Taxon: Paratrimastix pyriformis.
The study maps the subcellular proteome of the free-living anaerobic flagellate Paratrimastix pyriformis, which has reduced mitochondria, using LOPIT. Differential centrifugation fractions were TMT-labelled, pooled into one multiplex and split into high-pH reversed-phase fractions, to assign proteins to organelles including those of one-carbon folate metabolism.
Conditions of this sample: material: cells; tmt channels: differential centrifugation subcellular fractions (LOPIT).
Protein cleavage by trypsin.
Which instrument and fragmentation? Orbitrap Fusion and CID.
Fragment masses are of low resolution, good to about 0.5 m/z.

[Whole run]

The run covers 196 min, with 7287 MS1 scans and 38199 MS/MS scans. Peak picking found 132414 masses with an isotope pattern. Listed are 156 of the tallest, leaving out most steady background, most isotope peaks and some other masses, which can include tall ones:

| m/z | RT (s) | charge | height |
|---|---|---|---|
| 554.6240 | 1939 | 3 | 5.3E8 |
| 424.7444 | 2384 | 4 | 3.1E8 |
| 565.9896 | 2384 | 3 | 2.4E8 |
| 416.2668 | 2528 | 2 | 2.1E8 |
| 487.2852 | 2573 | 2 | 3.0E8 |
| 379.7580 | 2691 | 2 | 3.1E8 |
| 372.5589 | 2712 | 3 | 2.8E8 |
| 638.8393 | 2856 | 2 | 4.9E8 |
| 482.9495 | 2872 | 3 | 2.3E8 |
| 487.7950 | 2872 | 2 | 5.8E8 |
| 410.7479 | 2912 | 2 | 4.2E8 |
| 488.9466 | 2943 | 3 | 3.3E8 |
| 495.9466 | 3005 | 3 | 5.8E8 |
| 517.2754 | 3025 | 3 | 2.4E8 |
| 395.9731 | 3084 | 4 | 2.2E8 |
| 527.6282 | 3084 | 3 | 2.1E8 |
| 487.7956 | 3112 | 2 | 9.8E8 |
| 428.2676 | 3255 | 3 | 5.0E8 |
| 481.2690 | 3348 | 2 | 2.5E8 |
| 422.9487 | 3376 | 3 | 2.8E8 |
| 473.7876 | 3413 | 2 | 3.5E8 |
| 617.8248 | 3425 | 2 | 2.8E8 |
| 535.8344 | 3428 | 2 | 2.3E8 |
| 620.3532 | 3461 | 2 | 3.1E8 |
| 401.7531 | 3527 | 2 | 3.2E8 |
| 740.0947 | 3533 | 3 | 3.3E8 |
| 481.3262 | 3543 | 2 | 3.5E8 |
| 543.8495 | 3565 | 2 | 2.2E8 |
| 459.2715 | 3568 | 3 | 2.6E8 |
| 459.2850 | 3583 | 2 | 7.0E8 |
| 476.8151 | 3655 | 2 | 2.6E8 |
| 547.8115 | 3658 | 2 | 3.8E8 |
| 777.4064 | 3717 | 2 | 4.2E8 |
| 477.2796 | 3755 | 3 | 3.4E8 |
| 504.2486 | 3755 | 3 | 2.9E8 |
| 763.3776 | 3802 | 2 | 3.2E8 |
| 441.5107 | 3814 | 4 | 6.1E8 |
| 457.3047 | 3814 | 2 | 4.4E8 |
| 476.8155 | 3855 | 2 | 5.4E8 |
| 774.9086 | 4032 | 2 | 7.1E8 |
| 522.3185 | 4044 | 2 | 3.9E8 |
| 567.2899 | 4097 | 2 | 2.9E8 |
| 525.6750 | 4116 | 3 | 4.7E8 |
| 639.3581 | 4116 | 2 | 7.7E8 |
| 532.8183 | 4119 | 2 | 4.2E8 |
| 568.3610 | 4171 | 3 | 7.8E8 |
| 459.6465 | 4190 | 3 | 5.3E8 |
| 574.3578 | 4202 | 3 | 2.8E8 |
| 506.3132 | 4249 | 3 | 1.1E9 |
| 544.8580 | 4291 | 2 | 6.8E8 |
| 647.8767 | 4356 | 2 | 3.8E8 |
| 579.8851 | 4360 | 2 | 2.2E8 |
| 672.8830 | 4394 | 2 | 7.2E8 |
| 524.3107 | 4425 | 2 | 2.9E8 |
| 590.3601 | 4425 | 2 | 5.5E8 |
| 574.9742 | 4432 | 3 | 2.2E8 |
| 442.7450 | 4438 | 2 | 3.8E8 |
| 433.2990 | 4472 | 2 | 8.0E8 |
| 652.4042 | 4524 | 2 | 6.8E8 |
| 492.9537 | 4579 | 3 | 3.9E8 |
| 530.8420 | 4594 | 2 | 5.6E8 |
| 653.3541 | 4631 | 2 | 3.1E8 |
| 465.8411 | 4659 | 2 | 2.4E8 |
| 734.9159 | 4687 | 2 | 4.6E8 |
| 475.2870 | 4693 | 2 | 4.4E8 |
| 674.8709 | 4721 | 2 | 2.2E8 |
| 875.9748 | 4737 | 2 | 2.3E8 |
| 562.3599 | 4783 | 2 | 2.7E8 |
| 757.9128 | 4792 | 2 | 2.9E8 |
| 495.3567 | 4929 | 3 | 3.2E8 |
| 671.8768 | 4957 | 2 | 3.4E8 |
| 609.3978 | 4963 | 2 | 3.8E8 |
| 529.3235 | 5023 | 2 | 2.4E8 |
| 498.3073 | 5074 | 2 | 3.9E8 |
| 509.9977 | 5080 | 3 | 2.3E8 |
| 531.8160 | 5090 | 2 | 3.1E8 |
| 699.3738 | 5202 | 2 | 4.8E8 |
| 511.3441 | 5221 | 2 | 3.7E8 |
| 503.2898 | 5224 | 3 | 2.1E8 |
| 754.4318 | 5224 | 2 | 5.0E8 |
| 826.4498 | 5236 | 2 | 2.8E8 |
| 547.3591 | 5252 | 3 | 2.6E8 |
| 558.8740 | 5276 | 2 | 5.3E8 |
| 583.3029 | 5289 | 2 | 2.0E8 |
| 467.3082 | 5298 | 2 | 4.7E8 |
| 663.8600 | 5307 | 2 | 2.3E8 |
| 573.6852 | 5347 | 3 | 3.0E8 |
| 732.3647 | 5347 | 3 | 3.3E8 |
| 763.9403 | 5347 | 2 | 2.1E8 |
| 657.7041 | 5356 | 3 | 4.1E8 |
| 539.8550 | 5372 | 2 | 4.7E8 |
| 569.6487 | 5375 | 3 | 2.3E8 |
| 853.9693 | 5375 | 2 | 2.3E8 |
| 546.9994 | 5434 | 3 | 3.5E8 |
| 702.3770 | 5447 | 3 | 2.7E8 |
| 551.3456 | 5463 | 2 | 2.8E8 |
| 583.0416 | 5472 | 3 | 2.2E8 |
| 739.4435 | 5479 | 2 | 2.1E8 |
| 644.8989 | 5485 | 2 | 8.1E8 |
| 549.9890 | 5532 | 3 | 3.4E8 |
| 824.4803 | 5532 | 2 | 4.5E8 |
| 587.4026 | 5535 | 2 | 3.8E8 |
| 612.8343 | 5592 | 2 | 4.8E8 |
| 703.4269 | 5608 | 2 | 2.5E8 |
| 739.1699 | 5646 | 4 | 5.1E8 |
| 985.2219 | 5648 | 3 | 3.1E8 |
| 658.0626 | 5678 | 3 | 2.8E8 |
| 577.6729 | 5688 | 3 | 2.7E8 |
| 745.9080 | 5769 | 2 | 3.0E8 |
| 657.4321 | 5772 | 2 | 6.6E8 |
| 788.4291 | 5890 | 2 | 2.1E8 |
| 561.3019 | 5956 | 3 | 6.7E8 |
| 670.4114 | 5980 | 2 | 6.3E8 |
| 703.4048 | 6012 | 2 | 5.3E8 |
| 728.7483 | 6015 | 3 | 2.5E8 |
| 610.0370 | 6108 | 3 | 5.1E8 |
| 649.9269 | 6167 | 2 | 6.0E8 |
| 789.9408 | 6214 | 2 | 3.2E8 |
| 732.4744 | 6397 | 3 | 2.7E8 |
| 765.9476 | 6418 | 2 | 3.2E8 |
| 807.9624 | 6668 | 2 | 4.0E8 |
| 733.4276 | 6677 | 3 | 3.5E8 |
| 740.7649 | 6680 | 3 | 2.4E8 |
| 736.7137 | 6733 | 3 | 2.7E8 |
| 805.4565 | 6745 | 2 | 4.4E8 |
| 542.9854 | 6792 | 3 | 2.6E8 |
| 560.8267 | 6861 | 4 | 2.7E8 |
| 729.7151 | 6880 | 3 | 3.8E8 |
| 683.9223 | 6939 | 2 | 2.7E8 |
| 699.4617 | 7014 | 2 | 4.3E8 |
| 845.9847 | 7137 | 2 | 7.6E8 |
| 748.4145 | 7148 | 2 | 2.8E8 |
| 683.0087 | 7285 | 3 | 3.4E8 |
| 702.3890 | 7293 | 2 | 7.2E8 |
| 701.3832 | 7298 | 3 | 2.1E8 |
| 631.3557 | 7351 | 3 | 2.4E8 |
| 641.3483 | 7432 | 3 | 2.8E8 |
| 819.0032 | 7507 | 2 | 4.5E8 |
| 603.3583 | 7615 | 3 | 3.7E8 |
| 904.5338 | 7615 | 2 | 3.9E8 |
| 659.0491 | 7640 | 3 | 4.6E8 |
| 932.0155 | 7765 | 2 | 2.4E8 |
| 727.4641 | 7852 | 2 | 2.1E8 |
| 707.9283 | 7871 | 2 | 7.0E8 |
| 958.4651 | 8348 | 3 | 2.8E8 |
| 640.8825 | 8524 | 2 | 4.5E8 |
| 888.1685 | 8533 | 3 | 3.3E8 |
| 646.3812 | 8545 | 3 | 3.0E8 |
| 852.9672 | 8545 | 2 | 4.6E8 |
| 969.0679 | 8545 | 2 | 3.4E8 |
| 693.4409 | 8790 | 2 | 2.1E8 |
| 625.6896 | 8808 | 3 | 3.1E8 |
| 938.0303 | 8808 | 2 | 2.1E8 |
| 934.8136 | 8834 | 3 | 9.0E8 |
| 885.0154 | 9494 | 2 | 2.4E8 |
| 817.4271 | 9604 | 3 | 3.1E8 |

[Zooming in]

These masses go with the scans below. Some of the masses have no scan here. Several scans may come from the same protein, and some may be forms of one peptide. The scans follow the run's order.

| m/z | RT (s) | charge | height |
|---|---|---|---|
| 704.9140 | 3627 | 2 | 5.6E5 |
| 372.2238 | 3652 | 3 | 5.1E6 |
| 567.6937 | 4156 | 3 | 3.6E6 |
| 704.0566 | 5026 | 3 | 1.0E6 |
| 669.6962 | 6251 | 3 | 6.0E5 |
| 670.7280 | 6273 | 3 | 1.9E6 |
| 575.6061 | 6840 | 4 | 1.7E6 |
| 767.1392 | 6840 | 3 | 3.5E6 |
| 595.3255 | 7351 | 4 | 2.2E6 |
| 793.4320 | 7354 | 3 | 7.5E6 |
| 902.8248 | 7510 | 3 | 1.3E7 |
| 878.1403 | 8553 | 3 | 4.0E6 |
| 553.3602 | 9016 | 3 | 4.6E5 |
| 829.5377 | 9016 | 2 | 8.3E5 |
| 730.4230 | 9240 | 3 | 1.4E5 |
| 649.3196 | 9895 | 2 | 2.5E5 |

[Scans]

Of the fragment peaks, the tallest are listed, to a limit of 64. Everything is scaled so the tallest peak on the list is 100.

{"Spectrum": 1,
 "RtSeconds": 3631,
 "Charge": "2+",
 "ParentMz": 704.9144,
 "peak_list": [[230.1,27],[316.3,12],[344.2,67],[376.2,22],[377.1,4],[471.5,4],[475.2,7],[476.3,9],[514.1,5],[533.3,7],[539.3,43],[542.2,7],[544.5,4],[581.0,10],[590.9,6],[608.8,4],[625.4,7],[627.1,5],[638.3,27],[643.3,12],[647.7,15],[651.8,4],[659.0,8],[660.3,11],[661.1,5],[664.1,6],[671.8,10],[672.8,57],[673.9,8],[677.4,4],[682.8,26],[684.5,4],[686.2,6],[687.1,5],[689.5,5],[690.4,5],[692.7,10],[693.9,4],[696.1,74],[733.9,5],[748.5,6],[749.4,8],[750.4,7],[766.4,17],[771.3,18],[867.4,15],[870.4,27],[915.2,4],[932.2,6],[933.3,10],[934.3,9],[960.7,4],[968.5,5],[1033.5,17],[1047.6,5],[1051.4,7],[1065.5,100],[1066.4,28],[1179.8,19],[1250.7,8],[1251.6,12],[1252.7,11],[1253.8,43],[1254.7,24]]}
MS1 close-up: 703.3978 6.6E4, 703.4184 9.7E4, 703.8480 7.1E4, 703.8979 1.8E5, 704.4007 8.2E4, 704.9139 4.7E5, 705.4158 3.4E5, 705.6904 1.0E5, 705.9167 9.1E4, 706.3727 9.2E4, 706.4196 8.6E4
Putative IDs:
* [+229.1629]-NPTTQVYK[+229.1629] (near certain)
Protein: DNA repair protein rad-5 (PAPYR_10182, A0ABQ8UBI5)
Fragment annotation: 1065.5 = y7 | 696.1 = parent-H2O 2+ | 344.2 = b1 | 539.3 = y2 | 1066.4 = y7 isotope | 638.3 = y3 | 870.4 = b6 | 376.2 = y1 | 771.3 = b5 | 1033.5 = b7 | 766.4 = y4 | 867.4 = y5 | 316.3 = a1 | 643.3 = b4 | 749.4 = y4-NH3 | 533.3 = y7 2+ | 542.2 = b3 | 748.5 = y4-H2O | 968.5 = y6 | 1047.6 = y7-H2O | 377.1 = y1 isotope

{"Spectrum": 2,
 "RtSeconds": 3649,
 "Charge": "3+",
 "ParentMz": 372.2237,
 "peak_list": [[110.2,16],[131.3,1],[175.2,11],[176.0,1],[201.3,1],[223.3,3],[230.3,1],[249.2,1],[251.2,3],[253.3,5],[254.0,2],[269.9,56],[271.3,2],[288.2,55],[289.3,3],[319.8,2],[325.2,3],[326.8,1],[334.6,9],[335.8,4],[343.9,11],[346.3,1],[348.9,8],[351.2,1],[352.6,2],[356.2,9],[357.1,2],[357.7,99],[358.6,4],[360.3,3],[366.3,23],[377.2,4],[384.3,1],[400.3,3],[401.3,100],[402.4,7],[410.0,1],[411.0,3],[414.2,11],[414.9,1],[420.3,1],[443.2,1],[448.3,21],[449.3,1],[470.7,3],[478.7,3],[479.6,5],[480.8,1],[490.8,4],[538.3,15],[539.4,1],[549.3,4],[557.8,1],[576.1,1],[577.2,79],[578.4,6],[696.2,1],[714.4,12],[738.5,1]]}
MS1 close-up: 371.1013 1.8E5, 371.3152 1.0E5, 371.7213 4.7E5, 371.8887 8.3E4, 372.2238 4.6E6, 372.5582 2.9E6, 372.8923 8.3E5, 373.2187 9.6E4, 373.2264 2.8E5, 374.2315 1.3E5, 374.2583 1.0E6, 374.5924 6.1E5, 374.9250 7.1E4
Putative IDs:
* [+229.1629]-FAEHIIR (near certain)
Protein: Glycerol-3-phosphate acyltransferase 9 (PAPYR_8610, A0ABQ8UEY5)
Fragment annotation: 401.3 = y3 | 357.7 = b4 2+ | 577.2 = b3 | 269.9 = y4 2+ | 288.2 = y2 | 366.3 = parent-H2O 3+ | 448.3 = b2 | 110.2 = immonium H | 538.3 = y4 | 714.4 = b4 | 414.2 = b5 2+ | 175.2 = y1 | 334.6 = y5 2+ | 348.9 = b4-H2O 2+ | 402.4 = y3 isotope | 578.4 = b3 isotope | 549.3 = a3 | 377.2 = b1 | 470.7 = b6 2+ | 325.2 = y5-H2O 2+ | 539.4 = y4 isotope | 449.3 = b2 isotope | 738.5 = y6

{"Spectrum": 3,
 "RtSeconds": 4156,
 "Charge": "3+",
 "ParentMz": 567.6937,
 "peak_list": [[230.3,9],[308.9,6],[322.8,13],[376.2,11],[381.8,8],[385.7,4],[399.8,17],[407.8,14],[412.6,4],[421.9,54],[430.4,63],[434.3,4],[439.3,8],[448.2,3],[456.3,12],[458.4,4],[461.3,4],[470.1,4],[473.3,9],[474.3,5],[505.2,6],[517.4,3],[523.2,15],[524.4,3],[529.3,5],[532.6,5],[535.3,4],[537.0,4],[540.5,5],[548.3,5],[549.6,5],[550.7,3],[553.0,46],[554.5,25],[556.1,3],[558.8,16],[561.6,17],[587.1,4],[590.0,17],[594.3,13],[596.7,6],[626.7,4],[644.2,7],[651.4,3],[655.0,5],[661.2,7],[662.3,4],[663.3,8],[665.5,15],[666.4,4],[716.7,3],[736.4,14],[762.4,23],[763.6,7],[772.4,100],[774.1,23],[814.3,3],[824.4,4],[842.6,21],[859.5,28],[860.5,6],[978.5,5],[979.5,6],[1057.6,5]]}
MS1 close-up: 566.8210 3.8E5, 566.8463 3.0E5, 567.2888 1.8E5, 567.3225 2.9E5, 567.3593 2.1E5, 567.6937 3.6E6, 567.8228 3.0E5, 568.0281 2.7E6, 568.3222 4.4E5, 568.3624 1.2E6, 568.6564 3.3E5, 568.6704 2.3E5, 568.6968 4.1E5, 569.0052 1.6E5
Putative IDs:
* [+229.1629]-GK[+229.1629]PTPPAAFK[+229.1629] (near certain)
Protein: Glycerol-3-phosphate acyltransferase 9 (PAPYR_8610, A0ABQ8UEY5)
Fragment annotation: 430.4 = y6 2+ | 421.9 = b4 2+ | 859.5 = y6 | 554.5 = b7 2+ | 762.4 = y5 | 842.6 = b4 | 561.6 = parent-H2O 3+ | 590.0 = b8 2+ | 665.5 = y4 | 523.2 = y2 | 322.8 = b2 2+ | 594.3 = y3 | 376.2 = y1 | 381.8 = y5 2+ | 663.3 = b9 2+ | 763.6 = y5 isotope | 860.5 = y6 isotope | 1057.6 = y8 | 529.3 = y8 2+ | 666.4 = y4 isotope

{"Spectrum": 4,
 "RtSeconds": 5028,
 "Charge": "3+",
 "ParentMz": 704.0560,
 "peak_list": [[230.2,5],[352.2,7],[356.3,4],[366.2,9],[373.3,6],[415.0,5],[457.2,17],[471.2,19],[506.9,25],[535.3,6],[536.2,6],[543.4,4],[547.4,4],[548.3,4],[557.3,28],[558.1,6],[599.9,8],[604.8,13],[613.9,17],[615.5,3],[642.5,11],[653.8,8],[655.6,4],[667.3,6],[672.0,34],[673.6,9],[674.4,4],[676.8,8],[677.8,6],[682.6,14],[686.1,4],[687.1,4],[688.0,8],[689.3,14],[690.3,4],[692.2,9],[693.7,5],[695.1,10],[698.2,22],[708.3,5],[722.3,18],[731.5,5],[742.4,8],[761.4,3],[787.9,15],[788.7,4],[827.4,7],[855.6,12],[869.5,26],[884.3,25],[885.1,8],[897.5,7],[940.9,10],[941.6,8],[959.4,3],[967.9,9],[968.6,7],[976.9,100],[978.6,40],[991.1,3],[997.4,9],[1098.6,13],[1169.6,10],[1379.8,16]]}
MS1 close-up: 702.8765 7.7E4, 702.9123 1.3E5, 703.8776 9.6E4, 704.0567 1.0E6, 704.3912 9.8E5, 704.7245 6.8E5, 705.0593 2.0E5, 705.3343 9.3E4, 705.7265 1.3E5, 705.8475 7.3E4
Putative IDs:
* [+229.1629]-SGK[+229.1629]PIATIGC[+57.0215]MYPTR (near certain)
Protein: Uncharacterized protein (PAPYR_6507, A0ABQ8UK53)
Fragment annotation: 557.3 = b7 2+ | 884.3 = y7 | 506.9 = b6 2+ | 698.2 = parent-H2O 3+ | 722.3 = b10 2+ | 613.9 = b8 2+ | 1379.8 = y12 | 787.9 = b11 2+ | 1098.6 = y9 | 1169.6 = y10 | 997.4 = y8 | 366.2 = b3 2+ | 885.1 = y7 isotope | 941.6 = b5 | 968.6 = b14 2+ | 827.4 = y6 | 897.5 = y14 2+ | 373.3 = y3 | 667.3 = y5 | 731.5 = b3

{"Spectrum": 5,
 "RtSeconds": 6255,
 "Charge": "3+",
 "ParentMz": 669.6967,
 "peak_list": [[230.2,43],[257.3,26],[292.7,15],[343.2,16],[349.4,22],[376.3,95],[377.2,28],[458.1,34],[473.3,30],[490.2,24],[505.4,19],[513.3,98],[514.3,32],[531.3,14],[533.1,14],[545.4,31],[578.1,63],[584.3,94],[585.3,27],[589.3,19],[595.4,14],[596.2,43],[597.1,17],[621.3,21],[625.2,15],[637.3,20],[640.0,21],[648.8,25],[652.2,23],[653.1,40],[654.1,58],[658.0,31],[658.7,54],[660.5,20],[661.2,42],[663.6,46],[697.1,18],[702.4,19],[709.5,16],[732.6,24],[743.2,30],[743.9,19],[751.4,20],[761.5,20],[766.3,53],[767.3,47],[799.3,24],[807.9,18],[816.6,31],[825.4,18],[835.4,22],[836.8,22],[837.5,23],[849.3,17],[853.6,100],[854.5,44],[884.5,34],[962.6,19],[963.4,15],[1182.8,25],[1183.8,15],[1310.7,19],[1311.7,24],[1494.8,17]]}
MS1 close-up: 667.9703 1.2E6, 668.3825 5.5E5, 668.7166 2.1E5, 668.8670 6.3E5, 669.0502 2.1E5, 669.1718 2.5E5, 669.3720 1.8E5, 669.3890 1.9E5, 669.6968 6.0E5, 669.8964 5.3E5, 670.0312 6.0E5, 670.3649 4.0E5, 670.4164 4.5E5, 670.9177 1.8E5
Putative IDs:
* [+229.1629]-EFFISPC[+57.0215]AEIAHK[+229.1629] (near certain)
Protein: Phosphatidylinositol phosphate kinase (PAPYR_7422, A0ABQ8UEF2)
Fragment annotation: 853.6 = b5 | 513.3 = y2 | 376.3 = y1 | 584.3 = y3 | 578.1 = y8 2+ | 766.3 = b4 | 663.6 = parent-H2O 3+ | 854.5 = b5 isotope | 653.1 = b3 | 514.3 = y2 isotope | 816.6 = b12 2+ | 377.2 = y1 isotope | 585.3 = y3 isotope | 257.3 = y2 2+ | 349.4 = y4 2+ | 835.4 = b5-H2O | 621.3 = y9 2+ | 751.4 = y11 2+ | 1310.7 = b9 | 825.4 = y12 2+ or a5 | 1494.8 = b11 | 625.2 = a3 | 292.7 = y3 2+

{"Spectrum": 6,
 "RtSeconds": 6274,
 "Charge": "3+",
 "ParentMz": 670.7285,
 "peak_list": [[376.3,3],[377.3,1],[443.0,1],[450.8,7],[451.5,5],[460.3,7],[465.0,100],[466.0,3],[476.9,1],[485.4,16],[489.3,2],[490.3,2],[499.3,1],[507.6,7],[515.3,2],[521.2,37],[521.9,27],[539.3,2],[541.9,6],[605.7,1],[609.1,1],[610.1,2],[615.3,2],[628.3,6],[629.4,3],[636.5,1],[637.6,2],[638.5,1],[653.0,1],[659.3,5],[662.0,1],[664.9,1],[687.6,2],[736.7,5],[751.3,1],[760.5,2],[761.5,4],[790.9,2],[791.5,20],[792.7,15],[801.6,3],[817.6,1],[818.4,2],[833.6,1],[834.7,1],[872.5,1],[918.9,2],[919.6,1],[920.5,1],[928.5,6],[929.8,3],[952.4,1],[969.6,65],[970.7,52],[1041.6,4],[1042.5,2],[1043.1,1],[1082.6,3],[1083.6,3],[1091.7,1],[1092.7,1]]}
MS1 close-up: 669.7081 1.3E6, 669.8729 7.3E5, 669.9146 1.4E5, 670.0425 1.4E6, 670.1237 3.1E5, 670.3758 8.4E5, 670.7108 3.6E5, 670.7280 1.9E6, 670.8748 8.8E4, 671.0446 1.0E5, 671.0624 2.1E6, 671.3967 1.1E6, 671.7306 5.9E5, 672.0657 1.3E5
Putative IDs:
* [+229.1629]-TLALYHIPANQTLGLR (near certain)
Protein: Uncharacterized protein (PAPYR_13528, A0ABQ8U049)
Fragment annotation: 465.0 = b6 2+ | 969.6 = y9 | 521.2 = b7 2+ | 791.5 = b5 | 485.4 = y9 2+ | 541.9 = y10 2+ | 928.5 = b6 | 628.3 = b4 | 1041.6 = b7 | 629.4 = b4 isotope | 801.6 = y7 | 1082.6 = y10 | 1042.5 = b7 isotope

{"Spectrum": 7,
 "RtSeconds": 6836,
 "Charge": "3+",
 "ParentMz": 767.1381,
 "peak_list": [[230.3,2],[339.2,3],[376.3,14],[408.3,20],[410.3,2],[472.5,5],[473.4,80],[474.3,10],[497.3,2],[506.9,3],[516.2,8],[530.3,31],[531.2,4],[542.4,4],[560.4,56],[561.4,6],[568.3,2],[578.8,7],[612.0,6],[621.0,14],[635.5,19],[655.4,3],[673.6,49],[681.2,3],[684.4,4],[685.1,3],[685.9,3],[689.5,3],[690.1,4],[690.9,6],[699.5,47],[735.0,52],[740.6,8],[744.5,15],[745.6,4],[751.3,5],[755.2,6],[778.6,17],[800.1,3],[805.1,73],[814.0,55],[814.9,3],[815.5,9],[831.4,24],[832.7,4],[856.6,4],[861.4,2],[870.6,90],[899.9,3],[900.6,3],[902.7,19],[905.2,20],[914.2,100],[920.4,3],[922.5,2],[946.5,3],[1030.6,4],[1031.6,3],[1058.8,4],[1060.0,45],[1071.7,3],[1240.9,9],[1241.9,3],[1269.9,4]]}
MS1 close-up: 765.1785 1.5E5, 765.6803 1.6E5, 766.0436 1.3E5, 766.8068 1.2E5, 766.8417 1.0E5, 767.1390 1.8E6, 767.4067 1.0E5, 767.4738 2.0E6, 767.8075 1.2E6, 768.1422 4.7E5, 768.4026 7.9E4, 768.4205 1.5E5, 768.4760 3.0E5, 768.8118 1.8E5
Putative IDs:
* [+229.1629]-K[+229.1629]IDMIPLQASALSPK[+229.1629] (near certain)
Protein: Phosphatidylinositol phosphate kinase (PAPYR_7422, A0ABQ8UEF2)
Fragment annotation: 914.2 = b13 2+ | 870.6 = b12 2+ | 473.4 = y2 | 805.1 = b11-H2O 2+ | 560.4 = y3 | 814.0 = b11 2+ | 735.0 = b9 2+ | 673.6 = y4 | 699.5 = b8 2+ | 1060.0 = b5 | 530.3 = b5 2+ | 831.4 = y6 | 905.2 = b13-H2O 2+ | 408.3 = b3 2+ | 902.7 = y7 | 635.5 = b7 2+ | 778.6 = b10 2+ | 744.5 = y5 | 621.0 = y10 2+ | 376.3 = y1 | 474.3 = y2 isotope | 1240.9 = y10 | 815.5 = b3 | 516.2 = y8 2+ | 561.4 = y3 isotope | 1030.6 = y8 | 1269.9 = b7 | 745.6 = y5 isotope | 542.4 = y3-H2O | 946.5 = b4 | 1241.9 = y10 isotope | 1031.6 = y8 isotope

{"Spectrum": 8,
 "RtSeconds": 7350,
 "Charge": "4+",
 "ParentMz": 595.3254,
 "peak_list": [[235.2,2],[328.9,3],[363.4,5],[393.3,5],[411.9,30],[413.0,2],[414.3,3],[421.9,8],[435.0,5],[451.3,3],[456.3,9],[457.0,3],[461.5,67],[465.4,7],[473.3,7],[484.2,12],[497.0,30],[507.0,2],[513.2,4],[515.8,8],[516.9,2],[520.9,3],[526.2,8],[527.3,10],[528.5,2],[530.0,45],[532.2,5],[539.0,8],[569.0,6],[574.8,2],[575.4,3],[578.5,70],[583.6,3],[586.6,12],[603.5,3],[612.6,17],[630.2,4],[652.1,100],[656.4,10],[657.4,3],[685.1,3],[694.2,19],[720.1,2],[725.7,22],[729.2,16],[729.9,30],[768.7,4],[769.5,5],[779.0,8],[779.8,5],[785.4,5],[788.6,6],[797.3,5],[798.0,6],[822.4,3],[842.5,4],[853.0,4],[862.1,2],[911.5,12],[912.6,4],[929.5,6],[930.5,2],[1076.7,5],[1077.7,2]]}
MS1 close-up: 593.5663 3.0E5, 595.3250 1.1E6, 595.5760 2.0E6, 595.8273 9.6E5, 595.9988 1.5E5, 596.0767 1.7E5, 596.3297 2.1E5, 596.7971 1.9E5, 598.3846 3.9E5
Putative IDs:
* [+229.1629]-ALLEEGSFFYAVPHDPK[+229.1629] (near certain)
Protein: Phosphatidylinositol phosphate kinase (PAPYR_7422, A0ABQ8UEF2)
Fragment annotation: 652.1 = y9 2+ | 578.5 = y8 2+ | 461.5 = y6 2+ | 530.0 = b8-H2O 2+ | 497.0 = y7 2+ | 411.9 = y5 2+ | 725.7 = y10 2+ | 694.2 = b10 2+ | 612.6 = b9 2+ | 729.2 = b11 2+ | 484.2 = y10 3+ | 911.5 = b7-H2O | 656.4 = b4 | 527.3 = b3 | 456.3 = y2-NH3 | 526.2 = y12-H2O 3+ | 779.0 = b12 2+ | 539.0 = b8 2+ | 473.3 = y2 | 929.5 = b7 | 785.4 = b5 | 1076.7 = b8 | 912.6 = b7-H2O isotope | 842.5 = b6 | 657.4 = b4 isotope | 414.3 = b2 | 822.4 = y5 | 930.5 = b7 isotope | 528.5 = b3 isotope | 1077.7 = b8 isotope

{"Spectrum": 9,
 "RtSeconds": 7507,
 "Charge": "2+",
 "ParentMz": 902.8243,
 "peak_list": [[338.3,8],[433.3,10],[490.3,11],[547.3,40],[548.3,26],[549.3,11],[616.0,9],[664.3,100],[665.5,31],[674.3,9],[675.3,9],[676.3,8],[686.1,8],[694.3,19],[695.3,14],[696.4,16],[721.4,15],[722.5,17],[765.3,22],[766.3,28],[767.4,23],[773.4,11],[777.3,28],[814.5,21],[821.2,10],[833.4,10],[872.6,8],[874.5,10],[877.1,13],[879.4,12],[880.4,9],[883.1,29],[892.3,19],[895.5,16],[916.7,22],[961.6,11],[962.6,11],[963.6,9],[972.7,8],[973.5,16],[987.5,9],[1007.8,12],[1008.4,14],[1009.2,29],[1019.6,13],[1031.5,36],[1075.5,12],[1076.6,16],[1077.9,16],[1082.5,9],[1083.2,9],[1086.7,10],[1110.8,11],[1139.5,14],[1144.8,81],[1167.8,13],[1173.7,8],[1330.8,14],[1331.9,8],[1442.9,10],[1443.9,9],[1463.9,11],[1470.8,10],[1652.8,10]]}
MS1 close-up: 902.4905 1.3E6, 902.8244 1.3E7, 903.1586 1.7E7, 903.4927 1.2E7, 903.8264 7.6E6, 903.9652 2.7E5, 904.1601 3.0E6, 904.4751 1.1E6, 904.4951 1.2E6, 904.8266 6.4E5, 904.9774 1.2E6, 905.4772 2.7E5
Putative IDs: unidentified

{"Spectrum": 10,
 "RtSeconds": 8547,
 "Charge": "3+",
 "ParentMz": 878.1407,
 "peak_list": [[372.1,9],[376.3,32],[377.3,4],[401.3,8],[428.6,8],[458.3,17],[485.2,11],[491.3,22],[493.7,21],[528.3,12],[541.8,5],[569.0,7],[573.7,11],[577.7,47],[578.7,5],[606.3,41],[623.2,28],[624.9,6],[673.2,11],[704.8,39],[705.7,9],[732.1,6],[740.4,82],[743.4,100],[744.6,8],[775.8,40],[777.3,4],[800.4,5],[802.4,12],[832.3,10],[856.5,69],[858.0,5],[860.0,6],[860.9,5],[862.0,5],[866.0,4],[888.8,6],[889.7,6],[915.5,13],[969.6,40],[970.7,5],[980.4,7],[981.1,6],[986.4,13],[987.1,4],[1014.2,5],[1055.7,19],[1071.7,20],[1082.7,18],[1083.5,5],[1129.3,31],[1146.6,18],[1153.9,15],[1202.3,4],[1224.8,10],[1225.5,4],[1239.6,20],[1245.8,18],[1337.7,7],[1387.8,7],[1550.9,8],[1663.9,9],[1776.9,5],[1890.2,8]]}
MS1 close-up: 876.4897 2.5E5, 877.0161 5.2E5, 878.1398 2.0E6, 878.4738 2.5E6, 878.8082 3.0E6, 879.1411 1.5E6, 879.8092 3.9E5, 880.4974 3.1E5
Putative IDs:
* [+42.0106]-ASK[+229.1629]DELAC[+57.0215]VYAALILHDDK[+229.1629] (near certain)
Protein: 60S acidic ribosomal protein P1 (PAPYR_11748, A0ABQ8U5K9)
Fragment annotation: 743.4 = y4 | 740.4 = b11 2+ | 856.5 = y5 | 577.7 = y8 2+ | 606.3 = y3 | 775.8 = b12 2+ | 969.6 = y6 | 704.8 = b10 2+ | 376.3 = y1 | 1129.3 = b18 2+ | 623.2 = b9 2+ | 491.3 = y2 | 493.7 = b7 2+ | 1071.7 = b17 2+ | 1146.6 = b8 | 1082.7 = y7 | 1245.8 = b9 | 458.3 = b6 2+ | 1153.9 = y8 | 986.4 = b7 | 915.5 = b6 | 802.4 = b5 | 573.7 = y13 3+ or b8 2+ | 832.3 = b13 2+ | 1224.8 = y9 | 372.1 = y4 2+ | 1663.9 = b13 | 1550.9 = b12 | 1890.2 = b15 | 980.4 = y15 2+ | 1387.8 = y10 | 1776.9 = b14 | 970.7 = y6 isotope | 1014.2 = b16 2+ | 1083.5 = y7 isotope | 541.8 = y7 2+ | 377.3 = y1 isotope

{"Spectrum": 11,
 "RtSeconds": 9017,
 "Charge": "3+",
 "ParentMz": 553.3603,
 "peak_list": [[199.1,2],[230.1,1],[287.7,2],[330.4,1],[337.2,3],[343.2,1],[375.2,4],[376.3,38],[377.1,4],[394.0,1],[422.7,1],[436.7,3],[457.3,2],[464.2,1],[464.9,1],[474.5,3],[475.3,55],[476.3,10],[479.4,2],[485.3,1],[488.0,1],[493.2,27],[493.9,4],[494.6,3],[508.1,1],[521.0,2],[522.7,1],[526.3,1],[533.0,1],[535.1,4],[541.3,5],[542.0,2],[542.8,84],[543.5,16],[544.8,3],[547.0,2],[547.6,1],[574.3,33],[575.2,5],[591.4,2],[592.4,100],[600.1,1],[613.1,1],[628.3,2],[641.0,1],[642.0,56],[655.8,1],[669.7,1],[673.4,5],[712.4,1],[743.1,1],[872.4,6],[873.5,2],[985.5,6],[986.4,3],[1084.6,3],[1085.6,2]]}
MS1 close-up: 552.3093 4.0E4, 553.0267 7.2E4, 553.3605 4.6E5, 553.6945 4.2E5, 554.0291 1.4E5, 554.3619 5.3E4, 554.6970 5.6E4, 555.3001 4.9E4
Putative IDs:
* [+229.1629]-LLDGPFLVVVK[+229.1629] (near certain)
Protein: Phosphatidylinositol phosphate kinase (PAPYR_7422, A0ABQ8UEF2)
Fragment annotation: 592.4 = b9 2+ | 542.8 = b8 2+ | 642.0 = b10 2+ | 475.3 = y2 | 376.3 = y1 | 574.3 = y3 | 493.2 = b7 2+ | 476.3 = y2 isotope | 872.4 = b6 | 985.5 = b7 | 673.4 = y4 | 575.2 = y3 isotope | 377.1 = y1 isotope | 1084.6 = b8 | 436.7 = b6 2+ | 986.4 = b7 isotope | 337.2 = y4 2+ | 628.3 = b4 | 1085.6 = b8 isotope | 873.5 = b6 isotope

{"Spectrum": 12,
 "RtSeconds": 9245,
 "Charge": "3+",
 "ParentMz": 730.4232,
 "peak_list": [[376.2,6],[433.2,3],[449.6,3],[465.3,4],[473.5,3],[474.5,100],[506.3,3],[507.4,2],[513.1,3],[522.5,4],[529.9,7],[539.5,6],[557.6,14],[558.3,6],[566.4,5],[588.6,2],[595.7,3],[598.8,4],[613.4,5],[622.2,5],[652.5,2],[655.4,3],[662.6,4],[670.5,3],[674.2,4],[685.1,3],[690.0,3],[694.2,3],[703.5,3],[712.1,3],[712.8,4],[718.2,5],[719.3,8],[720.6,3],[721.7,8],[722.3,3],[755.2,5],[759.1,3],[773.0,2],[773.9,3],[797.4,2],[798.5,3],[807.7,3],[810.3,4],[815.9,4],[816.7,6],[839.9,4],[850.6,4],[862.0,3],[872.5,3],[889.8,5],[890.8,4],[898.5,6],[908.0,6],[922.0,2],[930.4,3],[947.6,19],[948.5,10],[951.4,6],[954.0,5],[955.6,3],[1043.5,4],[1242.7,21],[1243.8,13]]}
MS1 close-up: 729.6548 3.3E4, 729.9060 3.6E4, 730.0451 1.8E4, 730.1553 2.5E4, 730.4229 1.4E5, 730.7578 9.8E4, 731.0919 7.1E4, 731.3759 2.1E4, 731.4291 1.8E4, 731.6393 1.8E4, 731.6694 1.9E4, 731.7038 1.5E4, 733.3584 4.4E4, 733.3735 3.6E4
Putative IDs:
* [+229.1629]-WLTWLNAQPPTLYK[+229.1629] (near certain)
Protein: Exportin 5 (PAPYR_5559, A0ABQ8UH65)
Fragment annotation: 474.5 = y6 2+ | 1242.7 = b8 | 947.6 = y6 | 557.6 = b7 2+ | 1243.8 = b8 isotope | 948.5 = y6 isotope | 539.5 = y2 | 376.2 = y1 | 850.6 = y5 | 1043.5 = b6 | 798.5 = b4-H2O | 652.5 = y3

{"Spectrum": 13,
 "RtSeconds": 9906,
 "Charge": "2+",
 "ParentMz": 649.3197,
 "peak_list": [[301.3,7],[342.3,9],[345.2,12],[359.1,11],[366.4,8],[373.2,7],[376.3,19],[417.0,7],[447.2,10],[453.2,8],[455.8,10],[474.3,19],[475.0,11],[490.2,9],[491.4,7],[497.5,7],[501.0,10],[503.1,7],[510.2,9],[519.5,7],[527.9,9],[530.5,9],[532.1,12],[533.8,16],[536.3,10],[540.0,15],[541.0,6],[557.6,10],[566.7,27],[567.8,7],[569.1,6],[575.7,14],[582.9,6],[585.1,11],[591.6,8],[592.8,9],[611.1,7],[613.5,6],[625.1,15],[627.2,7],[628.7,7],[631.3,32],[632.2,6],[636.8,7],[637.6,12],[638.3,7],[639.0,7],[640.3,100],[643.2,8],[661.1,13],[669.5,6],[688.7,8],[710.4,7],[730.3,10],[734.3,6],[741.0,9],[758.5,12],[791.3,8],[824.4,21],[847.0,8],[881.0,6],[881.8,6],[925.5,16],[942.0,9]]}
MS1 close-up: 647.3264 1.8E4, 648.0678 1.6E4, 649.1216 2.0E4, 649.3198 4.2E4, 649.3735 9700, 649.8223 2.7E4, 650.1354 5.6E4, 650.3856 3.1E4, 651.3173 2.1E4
Putative IDs: unknown

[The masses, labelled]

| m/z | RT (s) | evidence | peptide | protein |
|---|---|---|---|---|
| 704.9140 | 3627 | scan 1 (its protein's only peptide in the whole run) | [+229.1629]-NPTTQVYK[+229.1629] | DNA repair protein rad-5 (A0ABQ8UBI5) (rests on one peptide) |
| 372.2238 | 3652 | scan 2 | [+229.1629]-FAEHIIR | Glycerol-3-phosphate acyltransferase 9 (A0ABQ8UEY5) |
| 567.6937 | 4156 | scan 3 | [+229.1629]-GK[+229.1629]PTPPAAFK[+229.1629] | Glycerol-3-phosphate acyltransferase 9 (A0ABQ8UEY5) |
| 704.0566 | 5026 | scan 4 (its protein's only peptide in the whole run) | [+229.1629]-SGK[+229.1629]PIATIGC[+57.0215]MYPTR | Uncharacterized protein (A0ABQ8UK53) (rests on one peptide) |
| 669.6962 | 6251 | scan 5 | [+229.1629]-EFFISPC[+57.0215]AEIAHK[+229.1629] | Phosphatidylinositol phosphate kinase (A0ABQ8UEF2) |
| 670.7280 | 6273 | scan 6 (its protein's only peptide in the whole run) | [+229.1629]-TLALYHIPANQTLGLR | Uncharacterized protein (A0ABQ8U049) (rests on one peptide) |
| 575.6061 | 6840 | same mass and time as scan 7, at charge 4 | [+229.1629]-K[+229.1629]IDMIPLQASALSPK[+229.1629] | Phosphatidylinositol phosphate kinase (A0ABQ8UEF2) |
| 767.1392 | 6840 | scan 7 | [+229.1629]-K[+229.1629]IDMIPLQASALSPK[+229.1629] | Phosphatidylinositol phosphate kinase (A0ABQ8UEF2) |
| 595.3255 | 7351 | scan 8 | [+229.1629]-ALLEEGSFFYAVPHDPK[+229.1629] | Phosphatidylinositol phosphate kinase (A0ABQ8UEF2) |
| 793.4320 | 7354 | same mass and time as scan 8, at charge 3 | [+229.1629]-ALLEEGSFFYAVPHDPK[+229.1629] | Phosphatidylinositol phosphate kinase (A0ABQ8UEF2) |
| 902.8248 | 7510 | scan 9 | unlabelled | - |
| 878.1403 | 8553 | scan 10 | [+42.0106]-ASK[+229.1629]DELAC[+57.0215]VYAALILHDDK[+229.1629] | 60S acidic ribosomal protein P1 (A0ABQ8U5K9) |
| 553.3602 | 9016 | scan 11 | [+229.1629]-LLDGPFLVVVK[+229.1629] | Phosphatidylinositol phosphate kinase (A0ABQ8UEF2) |
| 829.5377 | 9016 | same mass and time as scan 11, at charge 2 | [+229.1629]-LLDGPFLVVVK[+229.1629] | Phosphatidylinositol phosphate kinase (A0ABQ8UEF2) |
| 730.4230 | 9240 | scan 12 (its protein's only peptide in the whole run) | [+229.1629]-WLTWLNAQPPTLYK[+229.1629] | Exportin 5 (A0ABQ8UH65) (rests on one peptide) |
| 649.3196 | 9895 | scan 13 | unlabelled | - |

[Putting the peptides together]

- Scans 2 and 3: 2 peptides of Glycerol-3-phosphate acyltransferase 9 (PAPYR_8610, A0ABQ8UEY5). These scans cover residues 6-15 and 376-382 of its 591 residues.
- Scans 5, 7, 8 and 11: 4 peptides of Phosphatidylinositol phosphate kinase (PAPYR_7422, A0ABQ8UEF2). These scans cover residues 1543-1555, 1569-1579, 1597-1611 and 1625-1641 of its 1685 residues.